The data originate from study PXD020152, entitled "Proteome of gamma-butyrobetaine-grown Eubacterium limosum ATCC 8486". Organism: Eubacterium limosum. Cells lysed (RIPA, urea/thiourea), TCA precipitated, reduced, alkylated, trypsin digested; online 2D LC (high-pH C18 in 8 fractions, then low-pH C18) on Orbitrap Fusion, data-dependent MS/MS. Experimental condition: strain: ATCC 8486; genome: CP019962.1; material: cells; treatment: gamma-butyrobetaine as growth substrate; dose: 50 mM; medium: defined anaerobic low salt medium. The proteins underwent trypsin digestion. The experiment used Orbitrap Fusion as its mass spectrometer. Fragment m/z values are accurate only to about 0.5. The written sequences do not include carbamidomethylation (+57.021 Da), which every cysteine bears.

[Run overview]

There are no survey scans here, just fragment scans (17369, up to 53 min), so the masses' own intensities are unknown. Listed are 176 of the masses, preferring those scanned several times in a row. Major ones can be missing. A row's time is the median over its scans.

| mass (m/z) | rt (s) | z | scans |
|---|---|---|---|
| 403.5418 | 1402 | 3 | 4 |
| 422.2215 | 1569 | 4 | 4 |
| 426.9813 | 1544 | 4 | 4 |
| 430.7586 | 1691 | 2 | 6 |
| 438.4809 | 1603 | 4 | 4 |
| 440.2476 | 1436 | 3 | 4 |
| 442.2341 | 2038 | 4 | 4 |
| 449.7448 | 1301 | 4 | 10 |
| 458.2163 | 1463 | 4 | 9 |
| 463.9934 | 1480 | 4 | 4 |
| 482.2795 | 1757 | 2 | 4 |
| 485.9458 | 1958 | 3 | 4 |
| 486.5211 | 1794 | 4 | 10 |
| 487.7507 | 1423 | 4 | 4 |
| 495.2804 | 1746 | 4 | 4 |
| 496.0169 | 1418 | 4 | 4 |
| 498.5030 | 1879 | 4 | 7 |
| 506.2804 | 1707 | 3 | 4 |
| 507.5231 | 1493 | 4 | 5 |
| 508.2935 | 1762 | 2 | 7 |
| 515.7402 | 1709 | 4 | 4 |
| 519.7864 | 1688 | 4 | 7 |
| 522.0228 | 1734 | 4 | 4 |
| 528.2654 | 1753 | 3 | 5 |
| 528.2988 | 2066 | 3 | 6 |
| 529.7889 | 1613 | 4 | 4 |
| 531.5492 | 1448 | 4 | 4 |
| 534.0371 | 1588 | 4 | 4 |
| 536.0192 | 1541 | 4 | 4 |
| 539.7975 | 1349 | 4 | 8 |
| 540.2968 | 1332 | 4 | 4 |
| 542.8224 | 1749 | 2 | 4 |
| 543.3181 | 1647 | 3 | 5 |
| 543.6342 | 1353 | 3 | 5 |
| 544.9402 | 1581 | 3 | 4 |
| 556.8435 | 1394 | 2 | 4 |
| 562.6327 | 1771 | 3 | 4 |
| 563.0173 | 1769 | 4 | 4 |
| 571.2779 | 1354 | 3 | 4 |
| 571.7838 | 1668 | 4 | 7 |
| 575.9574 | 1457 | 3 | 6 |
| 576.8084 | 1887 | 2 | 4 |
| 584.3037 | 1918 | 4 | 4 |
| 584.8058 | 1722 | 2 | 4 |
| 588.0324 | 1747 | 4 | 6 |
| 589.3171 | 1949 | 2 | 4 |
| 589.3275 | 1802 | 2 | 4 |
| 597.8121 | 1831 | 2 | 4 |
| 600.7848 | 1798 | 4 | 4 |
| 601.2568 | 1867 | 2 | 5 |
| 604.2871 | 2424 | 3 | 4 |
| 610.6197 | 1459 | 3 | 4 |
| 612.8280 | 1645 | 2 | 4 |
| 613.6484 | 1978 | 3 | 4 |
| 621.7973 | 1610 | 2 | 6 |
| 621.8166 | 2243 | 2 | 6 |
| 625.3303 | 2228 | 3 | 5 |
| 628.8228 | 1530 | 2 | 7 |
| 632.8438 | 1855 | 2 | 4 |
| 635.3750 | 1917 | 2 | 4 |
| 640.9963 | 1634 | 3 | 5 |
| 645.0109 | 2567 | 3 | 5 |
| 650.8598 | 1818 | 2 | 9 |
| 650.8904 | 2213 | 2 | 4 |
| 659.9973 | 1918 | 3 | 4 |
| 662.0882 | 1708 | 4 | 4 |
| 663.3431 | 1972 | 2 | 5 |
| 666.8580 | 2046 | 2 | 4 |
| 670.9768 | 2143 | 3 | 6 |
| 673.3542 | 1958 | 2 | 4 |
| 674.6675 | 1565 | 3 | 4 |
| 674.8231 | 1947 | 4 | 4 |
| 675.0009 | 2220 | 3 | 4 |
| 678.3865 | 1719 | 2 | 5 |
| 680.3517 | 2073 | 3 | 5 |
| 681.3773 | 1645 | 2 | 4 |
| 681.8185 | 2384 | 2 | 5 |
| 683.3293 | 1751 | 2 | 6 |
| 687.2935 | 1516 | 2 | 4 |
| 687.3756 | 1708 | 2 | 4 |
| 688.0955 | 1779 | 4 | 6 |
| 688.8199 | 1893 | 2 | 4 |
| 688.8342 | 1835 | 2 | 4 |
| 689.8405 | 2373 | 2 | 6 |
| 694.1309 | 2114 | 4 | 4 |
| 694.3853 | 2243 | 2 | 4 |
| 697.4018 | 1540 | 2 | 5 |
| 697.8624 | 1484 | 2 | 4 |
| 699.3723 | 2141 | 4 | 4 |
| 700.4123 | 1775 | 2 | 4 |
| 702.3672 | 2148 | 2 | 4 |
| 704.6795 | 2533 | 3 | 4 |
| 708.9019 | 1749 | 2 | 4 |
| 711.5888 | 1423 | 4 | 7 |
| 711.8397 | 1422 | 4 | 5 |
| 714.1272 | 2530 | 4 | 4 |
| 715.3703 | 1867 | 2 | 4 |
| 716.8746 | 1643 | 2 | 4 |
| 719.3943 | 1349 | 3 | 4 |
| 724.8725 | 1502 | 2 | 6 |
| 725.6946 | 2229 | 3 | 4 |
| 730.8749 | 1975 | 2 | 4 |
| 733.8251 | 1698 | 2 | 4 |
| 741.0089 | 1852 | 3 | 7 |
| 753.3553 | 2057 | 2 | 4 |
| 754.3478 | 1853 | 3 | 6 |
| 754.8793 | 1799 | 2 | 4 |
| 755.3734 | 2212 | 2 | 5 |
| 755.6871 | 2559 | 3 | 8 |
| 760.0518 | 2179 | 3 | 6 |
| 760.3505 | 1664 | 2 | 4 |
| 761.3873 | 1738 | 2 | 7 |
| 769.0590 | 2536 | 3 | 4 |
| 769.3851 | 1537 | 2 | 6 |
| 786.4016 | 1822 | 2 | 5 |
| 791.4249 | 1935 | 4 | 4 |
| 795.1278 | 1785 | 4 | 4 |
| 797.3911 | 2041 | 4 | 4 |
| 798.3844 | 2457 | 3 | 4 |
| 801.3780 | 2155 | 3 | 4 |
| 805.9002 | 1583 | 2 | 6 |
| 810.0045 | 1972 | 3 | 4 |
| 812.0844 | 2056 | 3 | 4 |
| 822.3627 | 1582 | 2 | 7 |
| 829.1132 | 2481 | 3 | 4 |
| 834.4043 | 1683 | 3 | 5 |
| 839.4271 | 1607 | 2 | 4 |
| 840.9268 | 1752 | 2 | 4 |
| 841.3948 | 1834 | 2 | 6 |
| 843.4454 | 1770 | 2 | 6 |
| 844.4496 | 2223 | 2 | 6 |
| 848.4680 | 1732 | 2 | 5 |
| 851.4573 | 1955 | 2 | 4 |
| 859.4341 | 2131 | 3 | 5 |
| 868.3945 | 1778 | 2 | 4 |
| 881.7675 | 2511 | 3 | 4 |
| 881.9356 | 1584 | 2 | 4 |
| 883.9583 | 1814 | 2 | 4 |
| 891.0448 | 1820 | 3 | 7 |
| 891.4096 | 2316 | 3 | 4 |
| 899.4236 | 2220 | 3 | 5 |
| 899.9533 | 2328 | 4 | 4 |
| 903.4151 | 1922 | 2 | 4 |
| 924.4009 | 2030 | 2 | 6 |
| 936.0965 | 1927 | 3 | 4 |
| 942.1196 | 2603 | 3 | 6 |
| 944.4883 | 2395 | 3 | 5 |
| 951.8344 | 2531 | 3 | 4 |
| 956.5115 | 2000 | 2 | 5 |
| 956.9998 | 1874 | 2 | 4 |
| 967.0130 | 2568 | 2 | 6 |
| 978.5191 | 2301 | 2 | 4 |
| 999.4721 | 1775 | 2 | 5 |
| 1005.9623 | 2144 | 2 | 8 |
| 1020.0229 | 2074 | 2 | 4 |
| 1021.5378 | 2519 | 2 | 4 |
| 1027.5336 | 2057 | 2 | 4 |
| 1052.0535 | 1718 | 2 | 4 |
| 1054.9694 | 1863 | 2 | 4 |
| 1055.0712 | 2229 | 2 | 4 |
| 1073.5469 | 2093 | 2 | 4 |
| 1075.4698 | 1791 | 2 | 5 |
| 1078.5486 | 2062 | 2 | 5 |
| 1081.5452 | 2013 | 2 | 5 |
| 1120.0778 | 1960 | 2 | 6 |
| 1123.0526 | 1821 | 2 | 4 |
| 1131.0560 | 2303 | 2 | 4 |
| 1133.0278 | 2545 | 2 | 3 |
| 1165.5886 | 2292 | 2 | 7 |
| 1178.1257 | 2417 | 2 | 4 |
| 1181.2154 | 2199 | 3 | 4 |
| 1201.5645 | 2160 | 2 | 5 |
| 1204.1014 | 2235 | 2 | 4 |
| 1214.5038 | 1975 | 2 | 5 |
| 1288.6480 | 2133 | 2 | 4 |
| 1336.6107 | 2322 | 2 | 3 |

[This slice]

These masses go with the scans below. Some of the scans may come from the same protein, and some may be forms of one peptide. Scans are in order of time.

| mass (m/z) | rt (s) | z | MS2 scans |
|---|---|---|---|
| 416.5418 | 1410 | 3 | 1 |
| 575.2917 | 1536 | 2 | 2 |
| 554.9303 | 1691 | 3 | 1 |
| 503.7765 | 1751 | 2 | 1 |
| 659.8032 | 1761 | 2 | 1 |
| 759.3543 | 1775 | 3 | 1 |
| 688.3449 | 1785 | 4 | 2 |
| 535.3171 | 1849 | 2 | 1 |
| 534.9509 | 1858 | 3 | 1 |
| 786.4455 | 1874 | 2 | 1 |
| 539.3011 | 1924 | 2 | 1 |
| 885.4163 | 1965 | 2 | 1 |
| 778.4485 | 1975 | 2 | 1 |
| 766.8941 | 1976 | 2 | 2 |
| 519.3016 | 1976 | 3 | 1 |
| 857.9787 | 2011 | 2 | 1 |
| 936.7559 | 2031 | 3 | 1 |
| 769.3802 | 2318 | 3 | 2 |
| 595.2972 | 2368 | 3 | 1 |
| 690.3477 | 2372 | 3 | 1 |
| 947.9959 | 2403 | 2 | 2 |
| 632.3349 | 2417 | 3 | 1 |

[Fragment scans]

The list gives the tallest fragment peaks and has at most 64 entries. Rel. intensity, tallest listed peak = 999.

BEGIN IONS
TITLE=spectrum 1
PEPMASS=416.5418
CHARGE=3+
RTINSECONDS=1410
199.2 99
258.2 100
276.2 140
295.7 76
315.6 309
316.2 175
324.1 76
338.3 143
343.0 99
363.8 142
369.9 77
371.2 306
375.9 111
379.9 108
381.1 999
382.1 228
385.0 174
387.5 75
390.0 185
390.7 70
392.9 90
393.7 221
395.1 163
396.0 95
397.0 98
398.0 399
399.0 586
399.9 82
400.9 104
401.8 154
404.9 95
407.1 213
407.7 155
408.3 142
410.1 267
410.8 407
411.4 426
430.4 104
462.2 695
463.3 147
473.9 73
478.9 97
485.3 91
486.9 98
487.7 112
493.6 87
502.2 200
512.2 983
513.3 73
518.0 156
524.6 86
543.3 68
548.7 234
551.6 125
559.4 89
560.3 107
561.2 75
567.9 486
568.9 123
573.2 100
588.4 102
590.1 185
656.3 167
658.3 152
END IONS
Peptide: LMHYLQGEEK (confident)
Source protein: ATPase (B2M23_18755, A0AAC9QXC1)
Ion assignments: 276.2 y2; 295.7 y5²⁺; 393.7 b6²⁺; 410.8 p-H2O³⁺; 462.2 y4; 463.3 y4 iso1; 486.9 b8²⁺; 502.2 y8²⁺; 567.9 y9²⁺; 590.1 y5; 658.3 b5

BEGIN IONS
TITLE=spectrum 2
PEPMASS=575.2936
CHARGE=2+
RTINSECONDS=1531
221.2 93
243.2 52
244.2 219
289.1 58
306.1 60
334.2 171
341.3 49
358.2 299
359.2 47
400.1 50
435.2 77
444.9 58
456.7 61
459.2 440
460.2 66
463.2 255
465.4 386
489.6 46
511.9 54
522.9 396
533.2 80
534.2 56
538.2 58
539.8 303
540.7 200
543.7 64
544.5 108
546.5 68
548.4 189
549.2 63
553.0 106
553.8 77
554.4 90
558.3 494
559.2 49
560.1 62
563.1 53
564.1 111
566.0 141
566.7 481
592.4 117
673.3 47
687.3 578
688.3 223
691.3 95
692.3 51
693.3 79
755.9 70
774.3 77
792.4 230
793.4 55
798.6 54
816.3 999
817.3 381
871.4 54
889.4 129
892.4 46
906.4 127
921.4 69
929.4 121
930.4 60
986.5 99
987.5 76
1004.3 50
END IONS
Peptide: YGIEEVTNPK (confident)
Source protein: DUF1667 domain-containing protein (B2M23_13980, A0A0U3FDK3)
Ion assignments: 221.2 b2; 244.2 y2; 306.1 a3; 334.2 b3; 358.2 y3; 359.2 y3 iso1; 435.2 a4; 459.2 y4; 460.2 y4 iso1; 463.2 b4; 465.4 y8²⁺; 558.3 y5; 559.2 y5 iso1; 566.7 p-H2O²⁺; 592.4 b5; 673.3 b6-H2O; 687.3 y6; 688.3 y6 iso1; 691.3 b6; 692.3 b6 iso1; 774.3 b7-H2O; 792.4 b7; 793.4 b7 iso1; 816.3 y7; 817.3 y7 iso1; 889.4 b8-NH3; 906.4 b8; 929.4 y8; 930.4 y8 iso1; 986.5 y9; 987.5 y9 iso1

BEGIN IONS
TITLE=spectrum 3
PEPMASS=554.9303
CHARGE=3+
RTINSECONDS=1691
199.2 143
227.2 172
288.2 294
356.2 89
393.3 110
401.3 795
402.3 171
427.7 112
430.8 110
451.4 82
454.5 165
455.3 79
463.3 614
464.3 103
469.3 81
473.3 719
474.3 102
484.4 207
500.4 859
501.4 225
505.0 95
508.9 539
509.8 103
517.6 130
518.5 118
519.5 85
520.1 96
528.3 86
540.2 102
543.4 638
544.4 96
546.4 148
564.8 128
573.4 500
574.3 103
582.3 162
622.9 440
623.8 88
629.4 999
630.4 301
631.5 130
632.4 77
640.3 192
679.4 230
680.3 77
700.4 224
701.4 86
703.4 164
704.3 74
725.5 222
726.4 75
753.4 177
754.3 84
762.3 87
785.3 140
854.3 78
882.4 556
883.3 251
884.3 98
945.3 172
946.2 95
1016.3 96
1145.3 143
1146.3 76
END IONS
Peptide: EQYHMNCAEVLLR (confident)
Source protein: C-GCAxxG-C-C family protein (PTZ04_20350, A0ABT5UUH7)
Ion assignments: 288.2 y2; 393.3 b6-H2O²⁺ or a3; 401.3 y3; 430.8 y7²⁺; 473.3 b7-H2O²⁺; 500.4 y4; 501.4 y4 iso1; 508.9 b8-H2O²⁺; 517.6 b8²⁺; 540.2 b4-H2O; 573.4 b9-H2O²⁺; 582.3 b9²⁺; 622.9 b10-H2O²⁺; 629.4 y5; 630.4 y5 iso1; 679.4 b11-H2O²⁺; 700.4 y6; 701.4 y6 iso1; 703.4 y11²⁺; 785.3 b6-H2O

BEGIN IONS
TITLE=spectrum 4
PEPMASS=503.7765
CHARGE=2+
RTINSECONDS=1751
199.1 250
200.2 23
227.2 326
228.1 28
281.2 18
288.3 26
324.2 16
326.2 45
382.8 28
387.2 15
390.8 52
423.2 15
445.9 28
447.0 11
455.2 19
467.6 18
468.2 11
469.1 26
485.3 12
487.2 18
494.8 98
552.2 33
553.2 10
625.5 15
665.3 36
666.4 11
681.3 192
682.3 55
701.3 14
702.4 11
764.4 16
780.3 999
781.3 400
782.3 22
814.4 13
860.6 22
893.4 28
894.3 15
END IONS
Peptide: LLVEEFEK (confident)
Source protein: C-GCAxxG-C-C family protein (PTZ04_20350, A0ABT5UUH7)
Ion assignments: 199.1 a2; 227.2 b2; 326.2 b3; 390.8 y6²⁺; 423.2 y3; 455.2 b4; 494.8 p-H2O²⁺; 552.2 y4; 553.2 y4 iso1; 681.3 y5; 682.3 y5 iso1; 780.3 y6; 781.3 y6 iso1; 860.6 b7; 893.4 y7; 894.3 y7 iso1

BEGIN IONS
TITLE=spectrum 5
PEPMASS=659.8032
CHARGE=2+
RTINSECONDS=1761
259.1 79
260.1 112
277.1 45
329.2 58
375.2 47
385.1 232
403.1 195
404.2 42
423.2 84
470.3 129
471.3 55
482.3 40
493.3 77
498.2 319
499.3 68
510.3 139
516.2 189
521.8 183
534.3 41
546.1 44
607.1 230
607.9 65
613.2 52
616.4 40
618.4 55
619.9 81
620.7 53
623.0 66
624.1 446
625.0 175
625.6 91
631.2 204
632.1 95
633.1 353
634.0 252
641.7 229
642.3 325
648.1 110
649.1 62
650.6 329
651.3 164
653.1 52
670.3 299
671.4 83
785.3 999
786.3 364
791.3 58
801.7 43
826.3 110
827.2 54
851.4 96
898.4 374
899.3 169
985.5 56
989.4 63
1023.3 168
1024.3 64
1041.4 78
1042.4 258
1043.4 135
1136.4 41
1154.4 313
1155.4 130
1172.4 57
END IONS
Peptide: EFGSLDCSYIK (confident)
Source protein: C-GCAxxG-C-C family protein (PTZ04_20350, A0ABT5UUH7)
Ion assignments: 259.1 b2-H2O; 260.1 y2; 277.1 b2; 403.1 b4-H2O; 423.2 y3; 510.3 y4; 516.2 b5-H2O; 521.8 y9²⁺; 534.3 b5; 631.2 b6-H2O; 632.1 b6-H2O iso1; 650.6 p-H2O²⁺; 670.3 y5; 671.4 y5 iso1; 785.3 y6; 786.3 y6 iso1; 791.3 b7-H2O; 898.4 y7; 899.3 y7 iso1; 985.5 y8; 1041.4 b9-H2O; 1042.4 y9; 1043.4 y9 iso1; 1154.4 b10-H2O; 1155.4 b10-H2O iso1; 1172.4 b10

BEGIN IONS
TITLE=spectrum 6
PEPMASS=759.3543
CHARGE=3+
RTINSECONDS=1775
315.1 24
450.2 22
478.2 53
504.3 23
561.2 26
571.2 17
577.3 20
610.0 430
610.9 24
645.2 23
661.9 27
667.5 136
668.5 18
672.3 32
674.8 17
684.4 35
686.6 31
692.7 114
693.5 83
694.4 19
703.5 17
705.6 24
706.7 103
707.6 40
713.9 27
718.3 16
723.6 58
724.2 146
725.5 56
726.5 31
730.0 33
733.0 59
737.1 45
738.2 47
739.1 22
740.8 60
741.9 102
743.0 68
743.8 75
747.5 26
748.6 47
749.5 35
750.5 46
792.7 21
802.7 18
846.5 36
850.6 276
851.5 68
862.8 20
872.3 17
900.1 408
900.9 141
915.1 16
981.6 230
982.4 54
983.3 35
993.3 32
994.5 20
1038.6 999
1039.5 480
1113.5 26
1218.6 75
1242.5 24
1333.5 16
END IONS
Peptide: SINYVDVYN[Deamidated]AYGSDQPADKR (leaning); alternatively SINYVDVYNAYGSDQ[Deamidated]PADKR (doubtful)
The doubt is over which residue is modified.
Source protein: C-GCAxxG-C-C family protein (PTZ04_20350, A0ABT5UUH7), if the peptide is right
Ion assignments for the leading candidate: 315.1 b3; 478.2 b4; 577.3 b5; 661.9 y12²⁺; 692.7 y18³⁺; 724.2 b13²⁺; 850.6 y15²⁺; 900.1 y16²⁺; 981.6 y17²⁺; 1038.6 y18²⁺

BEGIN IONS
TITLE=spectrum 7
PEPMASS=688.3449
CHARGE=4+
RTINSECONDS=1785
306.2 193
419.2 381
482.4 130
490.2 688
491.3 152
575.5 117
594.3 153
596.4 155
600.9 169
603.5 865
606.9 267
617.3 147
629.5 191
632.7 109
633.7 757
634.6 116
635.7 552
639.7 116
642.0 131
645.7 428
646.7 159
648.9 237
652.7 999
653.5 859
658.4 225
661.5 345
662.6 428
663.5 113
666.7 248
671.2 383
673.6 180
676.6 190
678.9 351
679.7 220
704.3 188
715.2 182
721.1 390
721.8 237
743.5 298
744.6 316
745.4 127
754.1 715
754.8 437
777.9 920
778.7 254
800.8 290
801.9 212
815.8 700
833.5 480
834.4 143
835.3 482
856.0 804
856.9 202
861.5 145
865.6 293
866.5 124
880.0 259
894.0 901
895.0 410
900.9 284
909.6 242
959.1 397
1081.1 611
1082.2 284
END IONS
Peptide: no reliable match

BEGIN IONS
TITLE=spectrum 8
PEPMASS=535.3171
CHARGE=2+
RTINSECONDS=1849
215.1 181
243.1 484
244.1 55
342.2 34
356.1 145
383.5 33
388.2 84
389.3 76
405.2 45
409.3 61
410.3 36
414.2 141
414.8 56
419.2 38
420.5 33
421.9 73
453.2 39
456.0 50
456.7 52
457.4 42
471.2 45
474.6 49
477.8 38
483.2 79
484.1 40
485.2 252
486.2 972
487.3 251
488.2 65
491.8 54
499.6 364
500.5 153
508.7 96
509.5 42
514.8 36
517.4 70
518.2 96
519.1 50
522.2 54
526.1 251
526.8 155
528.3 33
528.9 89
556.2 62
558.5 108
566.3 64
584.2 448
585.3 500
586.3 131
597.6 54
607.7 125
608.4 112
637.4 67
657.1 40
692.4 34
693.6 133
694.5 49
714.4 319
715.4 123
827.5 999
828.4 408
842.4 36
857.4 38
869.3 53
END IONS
Peptide: LELEVPLTR (confident)
Source protein: ATPase (B2M23_18755, A0AAC9QXC1)
Ion assignments: 215.1 a2; 243.1 b2; 356.1 b3; 414.2 y7²⁺; 485.2 b4; 486.2 y4; 487.3 y4 iso1; 526.1 p-H2O²⁺; 566.3 b5-H2O; 584.2 b5; 585.3 y5; 586.3 y5 iso1; 714.4 y6; 715.4 y6 iso1; 827.5 y7; 828.4 y7 iso1

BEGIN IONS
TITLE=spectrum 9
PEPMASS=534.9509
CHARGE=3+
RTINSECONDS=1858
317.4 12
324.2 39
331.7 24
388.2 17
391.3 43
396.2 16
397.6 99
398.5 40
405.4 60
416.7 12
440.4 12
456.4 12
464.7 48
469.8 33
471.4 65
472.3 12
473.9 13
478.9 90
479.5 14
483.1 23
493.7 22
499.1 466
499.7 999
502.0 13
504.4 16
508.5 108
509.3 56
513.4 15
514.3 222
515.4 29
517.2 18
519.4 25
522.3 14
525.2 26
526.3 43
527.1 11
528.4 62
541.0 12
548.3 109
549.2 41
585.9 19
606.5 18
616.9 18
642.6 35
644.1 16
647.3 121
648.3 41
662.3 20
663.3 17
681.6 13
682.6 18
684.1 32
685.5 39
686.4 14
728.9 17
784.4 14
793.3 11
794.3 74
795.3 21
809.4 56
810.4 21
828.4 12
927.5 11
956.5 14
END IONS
Peptide: LKQEYFFVCAGLK (confident)
Source protein: Alpha-1,4 glucan phosphorylase (B2M23_07180, A0AAC9QTC6)
Ion assignments: 324.2 y6²⁺; 331.7 b5²⁺; 397.6 y7²⁺; 405.4 b6²⁺; 478.9 b7²⁺; 499.1 b4; 528.4 b8²⁺; 548.3 y5; 549.2 y5 iso1; 647.3 y6; 648.3 y6 iso1; 794.3 y7; 795.3 y7 iso1; 809.4 b6; 810.4 b6 iso1

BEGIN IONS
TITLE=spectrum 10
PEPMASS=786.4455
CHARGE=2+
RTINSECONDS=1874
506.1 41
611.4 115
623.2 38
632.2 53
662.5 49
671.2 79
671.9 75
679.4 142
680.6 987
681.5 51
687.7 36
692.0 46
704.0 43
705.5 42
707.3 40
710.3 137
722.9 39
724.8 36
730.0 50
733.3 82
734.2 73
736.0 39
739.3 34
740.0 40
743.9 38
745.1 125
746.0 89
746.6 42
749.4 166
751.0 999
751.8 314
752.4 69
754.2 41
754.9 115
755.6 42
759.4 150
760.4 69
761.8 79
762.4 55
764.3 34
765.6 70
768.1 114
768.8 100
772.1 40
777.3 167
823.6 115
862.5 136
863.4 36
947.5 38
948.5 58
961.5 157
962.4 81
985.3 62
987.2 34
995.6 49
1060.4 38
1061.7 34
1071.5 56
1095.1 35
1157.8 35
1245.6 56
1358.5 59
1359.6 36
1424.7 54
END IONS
Peptide: VIPTTVVIN[Deamidated]GALM[Oxidation]AR (fairly confident)
Source protein: DUF1667 domain-containing protein (B2M23_13980, A0A0U3FDK3)
Ion assignments: 506.1 y4; 611.4 b6; 680.6 y13²⁺; 710.3 b7; 749.4 y7; 777.3 p-H2O²⁺; 823.6 b8; 862.5 y8; 863.4 y8 iso1; 961.5 y9; 962.4 y9 iso1; 995.6 b10; 1245.6 y12-NH3

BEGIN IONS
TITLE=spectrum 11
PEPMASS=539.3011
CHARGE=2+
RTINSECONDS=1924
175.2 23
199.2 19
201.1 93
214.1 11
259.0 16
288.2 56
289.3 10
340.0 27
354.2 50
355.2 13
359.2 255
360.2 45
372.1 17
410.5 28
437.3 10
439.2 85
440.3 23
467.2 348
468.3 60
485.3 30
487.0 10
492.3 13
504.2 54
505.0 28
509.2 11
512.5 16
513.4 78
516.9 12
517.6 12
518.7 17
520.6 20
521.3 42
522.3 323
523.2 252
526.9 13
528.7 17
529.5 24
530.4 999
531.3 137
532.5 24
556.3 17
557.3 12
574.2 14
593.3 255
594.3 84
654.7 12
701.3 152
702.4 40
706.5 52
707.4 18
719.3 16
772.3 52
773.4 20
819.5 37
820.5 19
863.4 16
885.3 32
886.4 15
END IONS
Peptide: EELLAYALR (confident)
Source protein: ATPase (B2M23_18755, A0AAC9QXC1)
Ion assignments: 175.2 y1; 288.2 y2; 354.2 b3-H2O; 355.2 b3-H2O iso1; 359.2 y3; 360.2 y3 iso1; 410.5 y7²⁺; 467.2 b4-H2O; 468.3 b4-H2O iso1; 485.3 b4; 522.3 y4; 530.4 p-H2O²⁺; 593.3 y5; 594.3 y5 iso1; 701.3 b6-H2O; 706.5 y6; 707.4 y6 iso1; 772.3 b7-H2O; 773.4 b7-H2O iso1; 819.5 y7; 820.5 y7 iso1

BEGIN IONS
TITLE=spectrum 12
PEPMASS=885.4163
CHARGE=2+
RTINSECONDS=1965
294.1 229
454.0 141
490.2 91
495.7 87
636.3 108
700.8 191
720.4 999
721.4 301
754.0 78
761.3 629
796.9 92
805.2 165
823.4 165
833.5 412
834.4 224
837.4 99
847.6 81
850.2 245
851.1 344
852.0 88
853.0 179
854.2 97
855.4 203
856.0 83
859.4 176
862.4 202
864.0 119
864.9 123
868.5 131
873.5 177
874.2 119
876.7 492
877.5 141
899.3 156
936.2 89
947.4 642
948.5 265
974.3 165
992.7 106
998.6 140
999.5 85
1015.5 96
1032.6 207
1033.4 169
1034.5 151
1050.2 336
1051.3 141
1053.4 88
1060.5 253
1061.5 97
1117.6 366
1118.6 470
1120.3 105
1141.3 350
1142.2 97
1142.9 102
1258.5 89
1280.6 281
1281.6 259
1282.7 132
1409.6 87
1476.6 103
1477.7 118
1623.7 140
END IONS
Peptide: TGN[Deamidated]SEYGLNLPEEAFK (fairly confident)
Source protein: C-GCAxxG-C-C family protein (PTZ04_20350, A0ABT5UUH7)
Ion assignments: 294.1 y2; 490.2 b5; 636.3 b6-NH3; 720.4 y6; 721.4 y6 iso1; 823.4 b8; 833.5 y7; 834.4 y7 iso1; 876.7 p-H2O²⁺; 947.4 y8; 948.5 y8 iso1; 1060.5 y9; 1061.5 y9 iso1; 1117.6 y10; 1258.5 b12-H2O; 1280.6 y11; 1281.6 y11 iso1; 1409.6 y12; 1476.6 b14; 1477.7 b14 iso1; 1623.7 b15

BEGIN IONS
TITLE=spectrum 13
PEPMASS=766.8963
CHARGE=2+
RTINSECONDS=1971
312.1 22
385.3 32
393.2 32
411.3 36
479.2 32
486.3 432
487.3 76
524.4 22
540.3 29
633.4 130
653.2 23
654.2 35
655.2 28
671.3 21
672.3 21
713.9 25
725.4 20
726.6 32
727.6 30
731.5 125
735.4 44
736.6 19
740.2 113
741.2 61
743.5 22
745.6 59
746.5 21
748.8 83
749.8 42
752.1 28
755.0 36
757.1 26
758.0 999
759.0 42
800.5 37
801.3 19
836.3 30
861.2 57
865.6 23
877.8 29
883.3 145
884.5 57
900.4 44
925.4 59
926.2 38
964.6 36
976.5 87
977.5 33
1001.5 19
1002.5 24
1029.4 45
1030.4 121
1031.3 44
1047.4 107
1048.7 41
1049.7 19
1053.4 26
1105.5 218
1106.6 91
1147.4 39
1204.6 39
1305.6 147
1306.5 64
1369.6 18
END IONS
Peptide: QVTVEDDLFPIEK (confident)
Source protein: ATPase (B2M23_18755, A0AAC9QXC1)
Ion assignments: 312.1 b3-NH3; 411.3 b4-NH3; 486.3 y4; 487.3 y4 iso1; 540.3 b5-NH3; 633.4 y5; 654.2 b6-H2O; 672.3 b6; 758.0 p-H2O²⁺; 883.3 b8-NH3; 900.4 b8; 976.5 y8; 977.5 y8 iso1; 1029.4 b9-H2O; 1030.4 b9-NH3; 1031.3 b9-NH3 iso1; 1047.4 b9; 1105.5 y9; 1106.6 y9 iso1; 1204.6 y10; 1305.6 y11; 1306.5 y11 iso1; 1369.6 b12-NH3

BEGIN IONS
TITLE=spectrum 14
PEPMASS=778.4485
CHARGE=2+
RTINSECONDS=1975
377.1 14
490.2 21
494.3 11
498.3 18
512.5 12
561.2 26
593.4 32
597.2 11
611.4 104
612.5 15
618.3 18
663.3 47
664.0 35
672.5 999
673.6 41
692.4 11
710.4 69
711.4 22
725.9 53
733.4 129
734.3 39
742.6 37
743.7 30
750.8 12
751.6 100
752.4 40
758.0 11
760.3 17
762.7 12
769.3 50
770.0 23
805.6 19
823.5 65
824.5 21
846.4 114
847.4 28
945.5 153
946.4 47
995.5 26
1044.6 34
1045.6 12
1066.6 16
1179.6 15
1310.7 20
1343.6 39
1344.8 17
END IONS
Relative to scan 10, this peptide measures about 15.99 Da lighter. Recurring here: that scan's b6, b7, b8 and b10. Moved by the same mass, divided by the ion's charge: that scan's y4 to 490.2, y7 to 733.4, y8 to 846.4, y9 to 945.5, y13²⁺ to 672.5.
Peptide: VIPTTVVIN[Deamidated]GALMAR (confident)
Source protein: DUF1667 domain-containing protein (B2M23_13980, A0A0U3FDK3)
Ion assignments: 377.1 y3; 490.2 y4; 494.3 b5-H2O; 561.2 y5; 593.4 b6-H2O; 611.4 b6; 612.5 b6 iso1; 618.3 y6; 663.3 y13-H2O²⁺; 672.5 y13²⁺; 692.4 b7-H2O; 710.4 b7; 711.4 b7 iso1; 733.4 y7; 734.3 y7 iso1; 769.3 p-H2O²⁺; 823.5 b8; 824.5 b8 iso1; 846.4 y8; 847.4 y8 iso1; 945.5 y9; 946.4 y9 iso1; 995.5 b10; 1044.6 y10; 1045.6 y10 iso1; 1179.6 b12; 1310.7 b13; 1343.6 y13; 1344.8 y13 iso1

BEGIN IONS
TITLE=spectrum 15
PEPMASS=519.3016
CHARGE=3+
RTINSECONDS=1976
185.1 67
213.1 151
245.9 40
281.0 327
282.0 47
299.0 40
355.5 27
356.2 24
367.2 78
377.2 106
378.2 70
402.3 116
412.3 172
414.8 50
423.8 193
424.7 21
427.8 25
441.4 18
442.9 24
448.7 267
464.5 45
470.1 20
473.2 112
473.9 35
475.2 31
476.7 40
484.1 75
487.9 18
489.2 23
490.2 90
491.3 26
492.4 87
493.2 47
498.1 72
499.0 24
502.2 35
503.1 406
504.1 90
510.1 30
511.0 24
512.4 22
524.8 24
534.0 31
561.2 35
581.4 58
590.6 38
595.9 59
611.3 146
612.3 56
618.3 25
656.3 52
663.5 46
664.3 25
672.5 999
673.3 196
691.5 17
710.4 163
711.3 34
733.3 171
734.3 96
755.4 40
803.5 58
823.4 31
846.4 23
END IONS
The same neutral mass as scan 14, in a different charge state and at about the same time. The peaks in common include scan 14's b8, y3, y4, y5, y6, y7, y8 and y13²⁺.
Peptide: VIPTTVVIN[Deamidated]GALMAR (confident)
Source protein: DUF1667 domain-containing protein (B2M23_13980, A0A0U3FDK3)
Ion assignments: 185.1 a2; 213.1 b2; 281.0 y5²⁺; 367.2 y7²⁺; 377.2 y3; 412.3 b8²⁺; 423.8 y8²⁺; 473.2 y4-NH3 or y9²⁺; 490.2 y4; 491.3 y4 iso1; 561.2 y5; 611.3 b6; 612.3 b6 iso1; 618.3 y6; 672.5 y13²⁺; 710.4 b7; 711.3 b7 iso1; 733.3 y7; 734.3 y7 iso1; 823.4 b8; 846.4 y8

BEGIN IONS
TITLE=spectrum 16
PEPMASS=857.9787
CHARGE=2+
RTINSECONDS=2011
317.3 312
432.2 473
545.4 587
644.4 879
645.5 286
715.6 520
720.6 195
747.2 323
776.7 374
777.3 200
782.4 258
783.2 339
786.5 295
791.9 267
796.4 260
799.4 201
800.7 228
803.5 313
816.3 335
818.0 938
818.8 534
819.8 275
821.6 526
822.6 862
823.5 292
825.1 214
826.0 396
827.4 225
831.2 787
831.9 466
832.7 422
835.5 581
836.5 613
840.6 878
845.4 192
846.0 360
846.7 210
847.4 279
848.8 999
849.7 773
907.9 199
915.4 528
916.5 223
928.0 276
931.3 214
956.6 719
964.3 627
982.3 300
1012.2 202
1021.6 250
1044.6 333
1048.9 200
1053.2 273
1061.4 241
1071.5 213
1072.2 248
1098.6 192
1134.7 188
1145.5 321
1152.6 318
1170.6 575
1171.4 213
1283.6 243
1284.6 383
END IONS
Peptide: LITIETEEAAVIDGLK (confident)
Source protein: a variant or close relative of tRNA threonylcarbamoyladenosine biosynthesis protein TsaE (tsaE, A0ABT5UUR7)
Ion assignments: 317.3 y3; 432.2 y4; 545.4 y5; 644.4 y6; 645.5 y6 iso1; 715.6 y7; 782.4 b7-H2O; 786.5 y8; 848.8 p-H2O²⁺; 915.4 y9; 916.5 y9 iso1; 1044.6 y10; 1071.5 b10; 1145.5 y11; 1152.6 b11-H2O; 1170.6 b11; 1283.6 b12

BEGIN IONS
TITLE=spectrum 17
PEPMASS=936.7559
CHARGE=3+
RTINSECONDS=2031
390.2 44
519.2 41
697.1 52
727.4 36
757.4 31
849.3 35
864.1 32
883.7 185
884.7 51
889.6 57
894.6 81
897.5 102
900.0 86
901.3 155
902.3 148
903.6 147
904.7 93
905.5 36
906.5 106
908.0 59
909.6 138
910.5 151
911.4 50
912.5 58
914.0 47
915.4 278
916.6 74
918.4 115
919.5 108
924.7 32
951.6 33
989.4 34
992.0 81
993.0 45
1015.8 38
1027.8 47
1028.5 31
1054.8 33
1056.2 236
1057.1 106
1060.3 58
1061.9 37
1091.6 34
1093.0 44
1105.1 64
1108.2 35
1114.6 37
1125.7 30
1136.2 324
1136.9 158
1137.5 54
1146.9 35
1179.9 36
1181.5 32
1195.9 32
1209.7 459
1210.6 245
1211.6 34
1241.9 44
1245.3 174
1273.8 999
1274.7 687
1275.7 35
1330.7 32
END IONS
Peptide: TCGAFCGALAALSAM[Oxidation]YGEERPSTQDK isolated at M+1 (fairly confident)
Source protein: C-GCAxxG-C-C family protein (PTZ04_20350, A0ABT5UUH7)
Ion assignments: 519.2 b5-H2O; 697.1 b6; 900.0 y16²⁺; 915.4 b18-H2O²⁺; 992.0 y18²⁺; 1056.2 y20²⁺; 1136.2 y21²⁺; 1209.7 y22²⁺ or b23²⁺; 1245.3 y23²⁺; 1273.8 y24²⁺ or b24²⁺

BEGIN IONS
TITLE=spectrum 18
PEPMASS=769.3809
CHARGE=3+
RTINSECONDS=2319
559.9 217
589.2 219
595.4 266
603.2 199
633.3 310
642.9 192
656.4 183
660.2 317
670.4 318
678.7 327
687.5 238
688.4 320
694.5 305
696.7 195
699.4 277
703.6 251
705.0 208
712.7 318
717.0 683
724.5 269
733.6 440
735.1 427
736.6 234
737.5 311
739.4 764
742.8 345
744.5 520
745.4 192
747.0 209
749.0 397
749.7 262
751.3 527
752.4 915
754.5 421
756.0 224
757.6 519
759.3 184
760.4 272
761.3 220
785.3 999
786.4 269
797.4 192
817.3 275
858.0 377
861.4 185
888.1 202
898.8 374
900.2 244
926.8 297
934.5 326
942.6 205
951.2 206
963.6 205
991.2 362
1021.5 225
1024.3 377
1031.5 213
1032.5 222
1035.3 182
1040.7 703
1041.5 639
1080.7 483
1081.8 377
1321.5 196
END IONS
Peptide: LLVEEFEKEFGSLDCSYIK (confident)
Source protein: C-GCAxxG-C-C family protein (PTZ04_20350, A0ABT5UUH7)
Ion assignments: 595.4 y10²⁺; 633.3 b10²⁺; 660.2 y11²⁺; 670.4 y5; 705.0 b12²⁺; 785.3 y6; 786.4 y6 iso1; 926.8 y15²⁺; 942.6 b16²⁺; 991.2 y16²⁺; 1024.3 b17²⁺; 1040.7 y17²⁺; 1080.7 b18²⁺; 1321.5 b11

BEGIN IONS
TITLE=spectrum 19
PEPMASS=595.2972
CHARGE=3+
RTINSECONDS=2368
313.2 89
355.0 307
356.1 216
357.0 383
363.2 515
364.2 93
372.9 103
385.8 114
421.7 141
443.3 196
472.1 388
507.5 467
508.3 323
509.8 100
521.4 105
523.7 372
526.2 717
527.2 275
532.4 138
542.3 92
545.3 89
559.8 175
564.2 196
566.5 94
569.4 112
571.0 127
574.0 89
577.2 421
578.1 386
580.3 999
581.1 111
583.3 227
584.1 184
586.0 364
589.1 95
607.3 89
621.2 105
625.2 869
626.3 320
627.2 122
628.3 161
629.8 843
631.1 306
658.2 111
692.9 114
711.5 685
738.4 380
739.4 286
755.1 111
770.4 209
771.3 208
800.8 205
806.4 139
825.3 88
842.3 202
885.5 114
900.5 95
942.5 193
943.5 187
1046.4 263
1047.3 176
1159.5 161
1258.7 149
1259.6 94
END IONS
Peptide: GDNLEELAGFLVYSEK (confident)
Source protein: ATPase (B2M23_18755, A0AAC9QXC1)
Ion assignments: 313.2 y5²⁺; 363.2 y3; 364.2 y3 iso1; 421.7 b8²⁺; 443.3 y7²⁺; 472.1 y8²⁺; 507.5 y9²⁺; 523.7 b10²⁺; 526.2 y4; 527.2 y4 iso1; 580.3 b11²⁺; 607.3 y5-H2O; 625.2 y5; 626.3 y5 iso1; 628.3 y11²⁺; 629.8 b12²⁺; 658.2 b6; 692.9 y12²⁺; 711.5 b13²⁺; 738.4 y6; 755.1 b14²⁺; 806.4 y14²⁺; 842.3 b8; 885.5 y7; 942.5 y8; 1046.4 b10; 1047.3 b10 iso1; 1159.5 b11; 1258.7 b12; 1259.6 b12 iso1

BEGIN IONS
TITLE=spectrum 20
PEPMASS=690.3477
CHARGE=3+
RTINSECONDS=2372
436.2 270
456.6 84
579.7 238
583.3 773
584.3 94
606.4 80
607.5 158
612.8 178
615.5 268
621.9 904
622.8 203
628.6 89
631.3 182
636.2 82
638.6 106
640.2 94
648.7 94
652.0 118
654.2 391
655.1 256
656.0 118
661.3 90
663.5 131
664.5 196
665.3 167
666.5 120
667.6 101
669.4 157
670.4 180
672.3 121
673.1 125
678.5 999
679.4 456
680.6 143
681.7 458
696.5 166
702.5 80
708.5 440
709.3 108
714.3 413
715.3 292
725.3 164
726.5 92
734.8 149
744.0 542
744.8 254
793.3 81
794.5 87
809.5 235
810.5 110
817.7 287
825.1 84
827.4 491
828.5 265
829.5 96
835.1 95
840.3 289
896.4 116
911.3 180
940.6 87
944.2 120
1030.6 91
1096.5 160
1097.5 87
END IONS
Peptide: LSSLEALLPYAADAAFCEK (confident)
Source protein: Alpha-1,4 glucan phosphorylase (B2M23_07180, A0AAC9QTC6)
Ion assignments: 436.2 y3; 579.7 b11²⁺; 583.3 y4; 584.3 y4 iso1; 615.5 b12²⁺; 621.9 y11²⁺; 636.2 y5-H2O; 654.2 y5; 678.5 y12²⁺; 708.5 b14²⁺; 714.3 b7; 725.3 y6; 726.5 y6 iso1; 734.8 y13²⁺ or b15-H2O²⁺; 744.0 b15²⁺; 817.7 b16²⁺; 827.4 b8; 828.5 b8 iso1; 835.1 y15²⁺; 840.3 y7; 911.3 y8

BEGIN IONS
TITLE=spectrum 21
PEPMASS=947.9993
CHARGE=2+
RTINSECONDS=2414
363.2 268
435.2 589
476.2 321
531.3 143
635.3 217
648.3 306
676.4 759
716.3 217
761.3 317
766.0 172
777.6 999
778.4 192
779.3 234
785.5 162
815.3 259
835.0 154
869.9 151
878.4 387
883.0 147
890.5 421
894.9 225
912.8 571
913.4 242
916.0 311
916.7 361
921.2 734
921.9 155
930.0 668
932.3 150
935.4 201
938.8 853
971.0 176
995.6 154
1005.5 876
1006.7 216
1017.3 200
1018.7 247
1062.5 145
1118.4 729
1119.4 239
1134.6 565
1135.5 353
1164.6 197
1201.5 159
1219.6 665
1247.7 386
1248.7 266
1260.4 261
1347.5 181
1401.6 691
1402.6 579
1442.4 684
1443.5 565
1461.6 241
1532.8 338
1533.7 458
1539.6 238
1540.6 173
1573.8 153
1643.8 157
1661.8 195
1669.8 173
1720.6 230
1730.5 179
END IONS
Peptide: LIEYEIEDITSIIESK (confident)
Source protein: ATPase (B2M23_18755, A0AAC9QXC1)
Ion assignments: 363.2 y3; 476.2 y4; 648.3 b5; 676.4 y6; 761.3 b6; 777.6 y7; 778.4 y7 iso1; 835.0 y14²⁺; 890.5 y8 or b7; 938.8 p-H2O²⁺; 1005.5 y9; 1118.4 b9; 1119.4 b9 iso1; 1134.6 y10; 1135.5 y10 iso1; 1201.5 b10-H2O; 1219.6 b10; 1247.7 y11; 1248.7 y11 iso1; 1532.8 b13; 1539.6 y13; 1540.6 y13 iso1; 1643.8 b14-H2O; 1661.8 b14

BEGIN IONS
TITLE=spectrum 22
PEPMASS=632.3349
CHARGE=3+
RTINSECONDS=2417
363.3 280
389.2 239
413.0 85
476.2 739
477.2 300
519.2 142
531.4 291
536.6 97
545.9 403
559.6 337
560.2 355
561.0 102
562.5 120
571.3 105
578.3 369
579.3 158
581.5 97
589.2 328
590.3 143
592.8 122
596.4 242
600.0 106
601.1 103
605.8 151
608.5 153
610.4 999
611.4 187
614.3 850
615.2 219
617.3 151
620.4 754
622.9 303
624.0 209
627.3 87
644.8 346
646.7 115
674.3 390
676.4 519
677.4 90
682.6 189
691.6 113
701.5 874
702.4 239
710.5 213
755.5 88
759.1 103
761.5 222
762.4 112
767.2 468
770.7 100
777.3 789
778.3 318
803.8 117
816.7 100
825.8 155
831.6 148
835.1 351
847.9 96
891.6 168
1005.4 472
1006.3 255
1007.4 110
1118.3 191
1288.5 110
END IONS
Same neutral mass as scan 21, at another charge and at about the same time. Recurring here: that scan's y3, y4, y6, y7 and y14²⁺.
Peptide: LIEYEIEDITSIIESK (confident)
Source protein: ATPase (B2M23_18755, A0AAC9QXC1)
Ion assignments: 363.3 y3; 389.2 y7²⁺; 476.2 y4; 477.2 y4 iso1; 519.2 b4; 560.2 b9²⁺; 589.2 y5; 590.3 y5 iso1; 610.4 b10²⁺; 644.8 b11-H2O²⁺; 676.4 y6; 677.4 y6 iso1; 701.5 b12-H2O²⁺; 710.5 b12²⁺; 761.5 y13-H2O²⁺ or b6; 767.2 b13²⁺; 777.3 y7; 778.3 y7 iso1; 831.6 b14²⁺; 835.1 y14²⁺; 891.6 y15²⁺; 1005.4 b8 or y9

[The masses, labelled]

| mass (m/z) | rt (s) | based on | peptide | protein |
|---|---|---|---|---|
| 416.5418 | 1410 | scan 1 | LMHYLQGEEK | ATPase (A0AAC9QXC1) |
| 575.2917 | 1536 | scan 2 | YGIEEVTNPK | DUF1667 domain-containing protein (A0A0U3FDK3) |
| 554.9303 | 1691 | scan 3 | EQYHMNCAEVLLR | C-GCAxxG-C-C family protein (A0ABT5UUH7) |
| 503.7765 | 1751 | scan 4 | LLVEEFEK | C-GCAxxG-C-C family protein (A0ABT5UUH7) |
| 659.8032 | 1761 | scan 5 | EFGSLDCSYIK | C-GCAxxG-C-C family protein (A0ABT5UUH7) |
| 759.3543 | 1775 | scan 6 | SINYVDVYN[Deamidated]AYGSDQPADKR (uncertain) | C-GCAxxG-C-C family protein (A0ABT5UUH7), if the peptide is right |
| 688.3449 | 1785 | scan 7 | unknown | - |
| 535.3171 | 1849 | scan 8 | LELEVPLTR | ATPase (A0AAC9QXC1) |
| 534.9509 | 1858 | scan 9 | LKQEYFFVCAGLK | Alpha-1,4 glucan phosphorylase (A0AAC9QTC6) |
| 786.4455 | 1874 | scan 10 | VIPTTVVIN[Deamidated]GALM[Oxidation]AR | DUF1667 domain-containing protein (A0A0U3FDK3) |
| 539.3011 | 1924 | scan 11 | EELLAYALR | ATPase (A0AAC9QXC1) |
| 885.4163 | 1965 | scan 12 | TGN[Deamidated]SEYGLNLPEEAFK | C-GCAxxG-C-C family protein (A0ABT5UUH7) |
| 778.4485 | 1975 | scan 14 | VIPTTVVIN[Deamidated]GALMAR | DUF1667 domain-containing protein (A0A0U3FDK3) |
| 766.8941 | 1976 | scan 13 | QVTVEDDLFPIEK | ATPase (A0AAC9QXC1) |
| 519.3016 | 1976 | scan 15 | VIPTTVVIN[Deamidated]GALMAR | DUF1667 domain-containing protein (A0A0U3FDK3) |
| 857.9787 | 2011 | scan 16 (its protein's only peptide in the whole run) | LITIETEEAAVIDGLK | a variant or close relative of tsaE (rests on one peptide) |
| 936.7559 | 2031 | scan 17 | TCGAFCGALAALSAM[Oxidation]YGEERPSTQDK isolated at M+1 | C-GCAxxG-C-C family protein (A0ABT5UUH7) |
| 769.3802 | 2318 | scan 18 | LLVEEFEKEFGSLDCSYIK | C-GCAxxG-C-C family protein (A0ABT5UUH7) |
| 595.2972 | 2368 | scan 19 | GDNLEELAGFLVYSEK | ATPase (A0AAC9QXC1) |
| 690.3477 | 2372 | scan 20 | LSSLEALLPYAADAAFCEK | Alpha-1,4 glucan phosphorylase (A0AAC9QTC6) |
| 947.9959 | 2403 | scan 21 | LIEYEIEDITSIIESK | ATPase (A0AAC9QXC1) |
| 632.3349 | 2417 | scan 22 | LIEYEIEDITSIIESK | ATPase (A0AAC9QXC1) |

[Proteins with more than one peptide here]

- Scans 1, 8, 11, 13, 19, 21 and 22: 6 peptides of ATPase (B2M23_18755, A0AAC9QXC1). These scans cover residues 63-71, 80-89, 114-129, 165-177, 230-238 and 316-331 of its 349 residues.
- Scans 2, 10, 14 and 15: 2 peptides of DUF1667 domain-containing protein (B2M23_13980, A0A0U3FDK3). These scans cover residues 38-47 and 49-63 of its 119 residues.
- Scans 3, 4, 5, 12, 17 and 18: 6 peptides of C-GCAxxG-C-C family protein (PTZ04_20350, A0ABT5UUH7). These scans cover residues 22-50, 64-89 and 96-114 of its 146 residues. Scan 6 may belong here too.
- Scans 9 and 20: 2 peptides of Alpha-1,4 glucan phosphorylase (B2M23_07180, A0AAC9QTC6). These scans cover residues 279-291 and 493-511 of its 815 residues.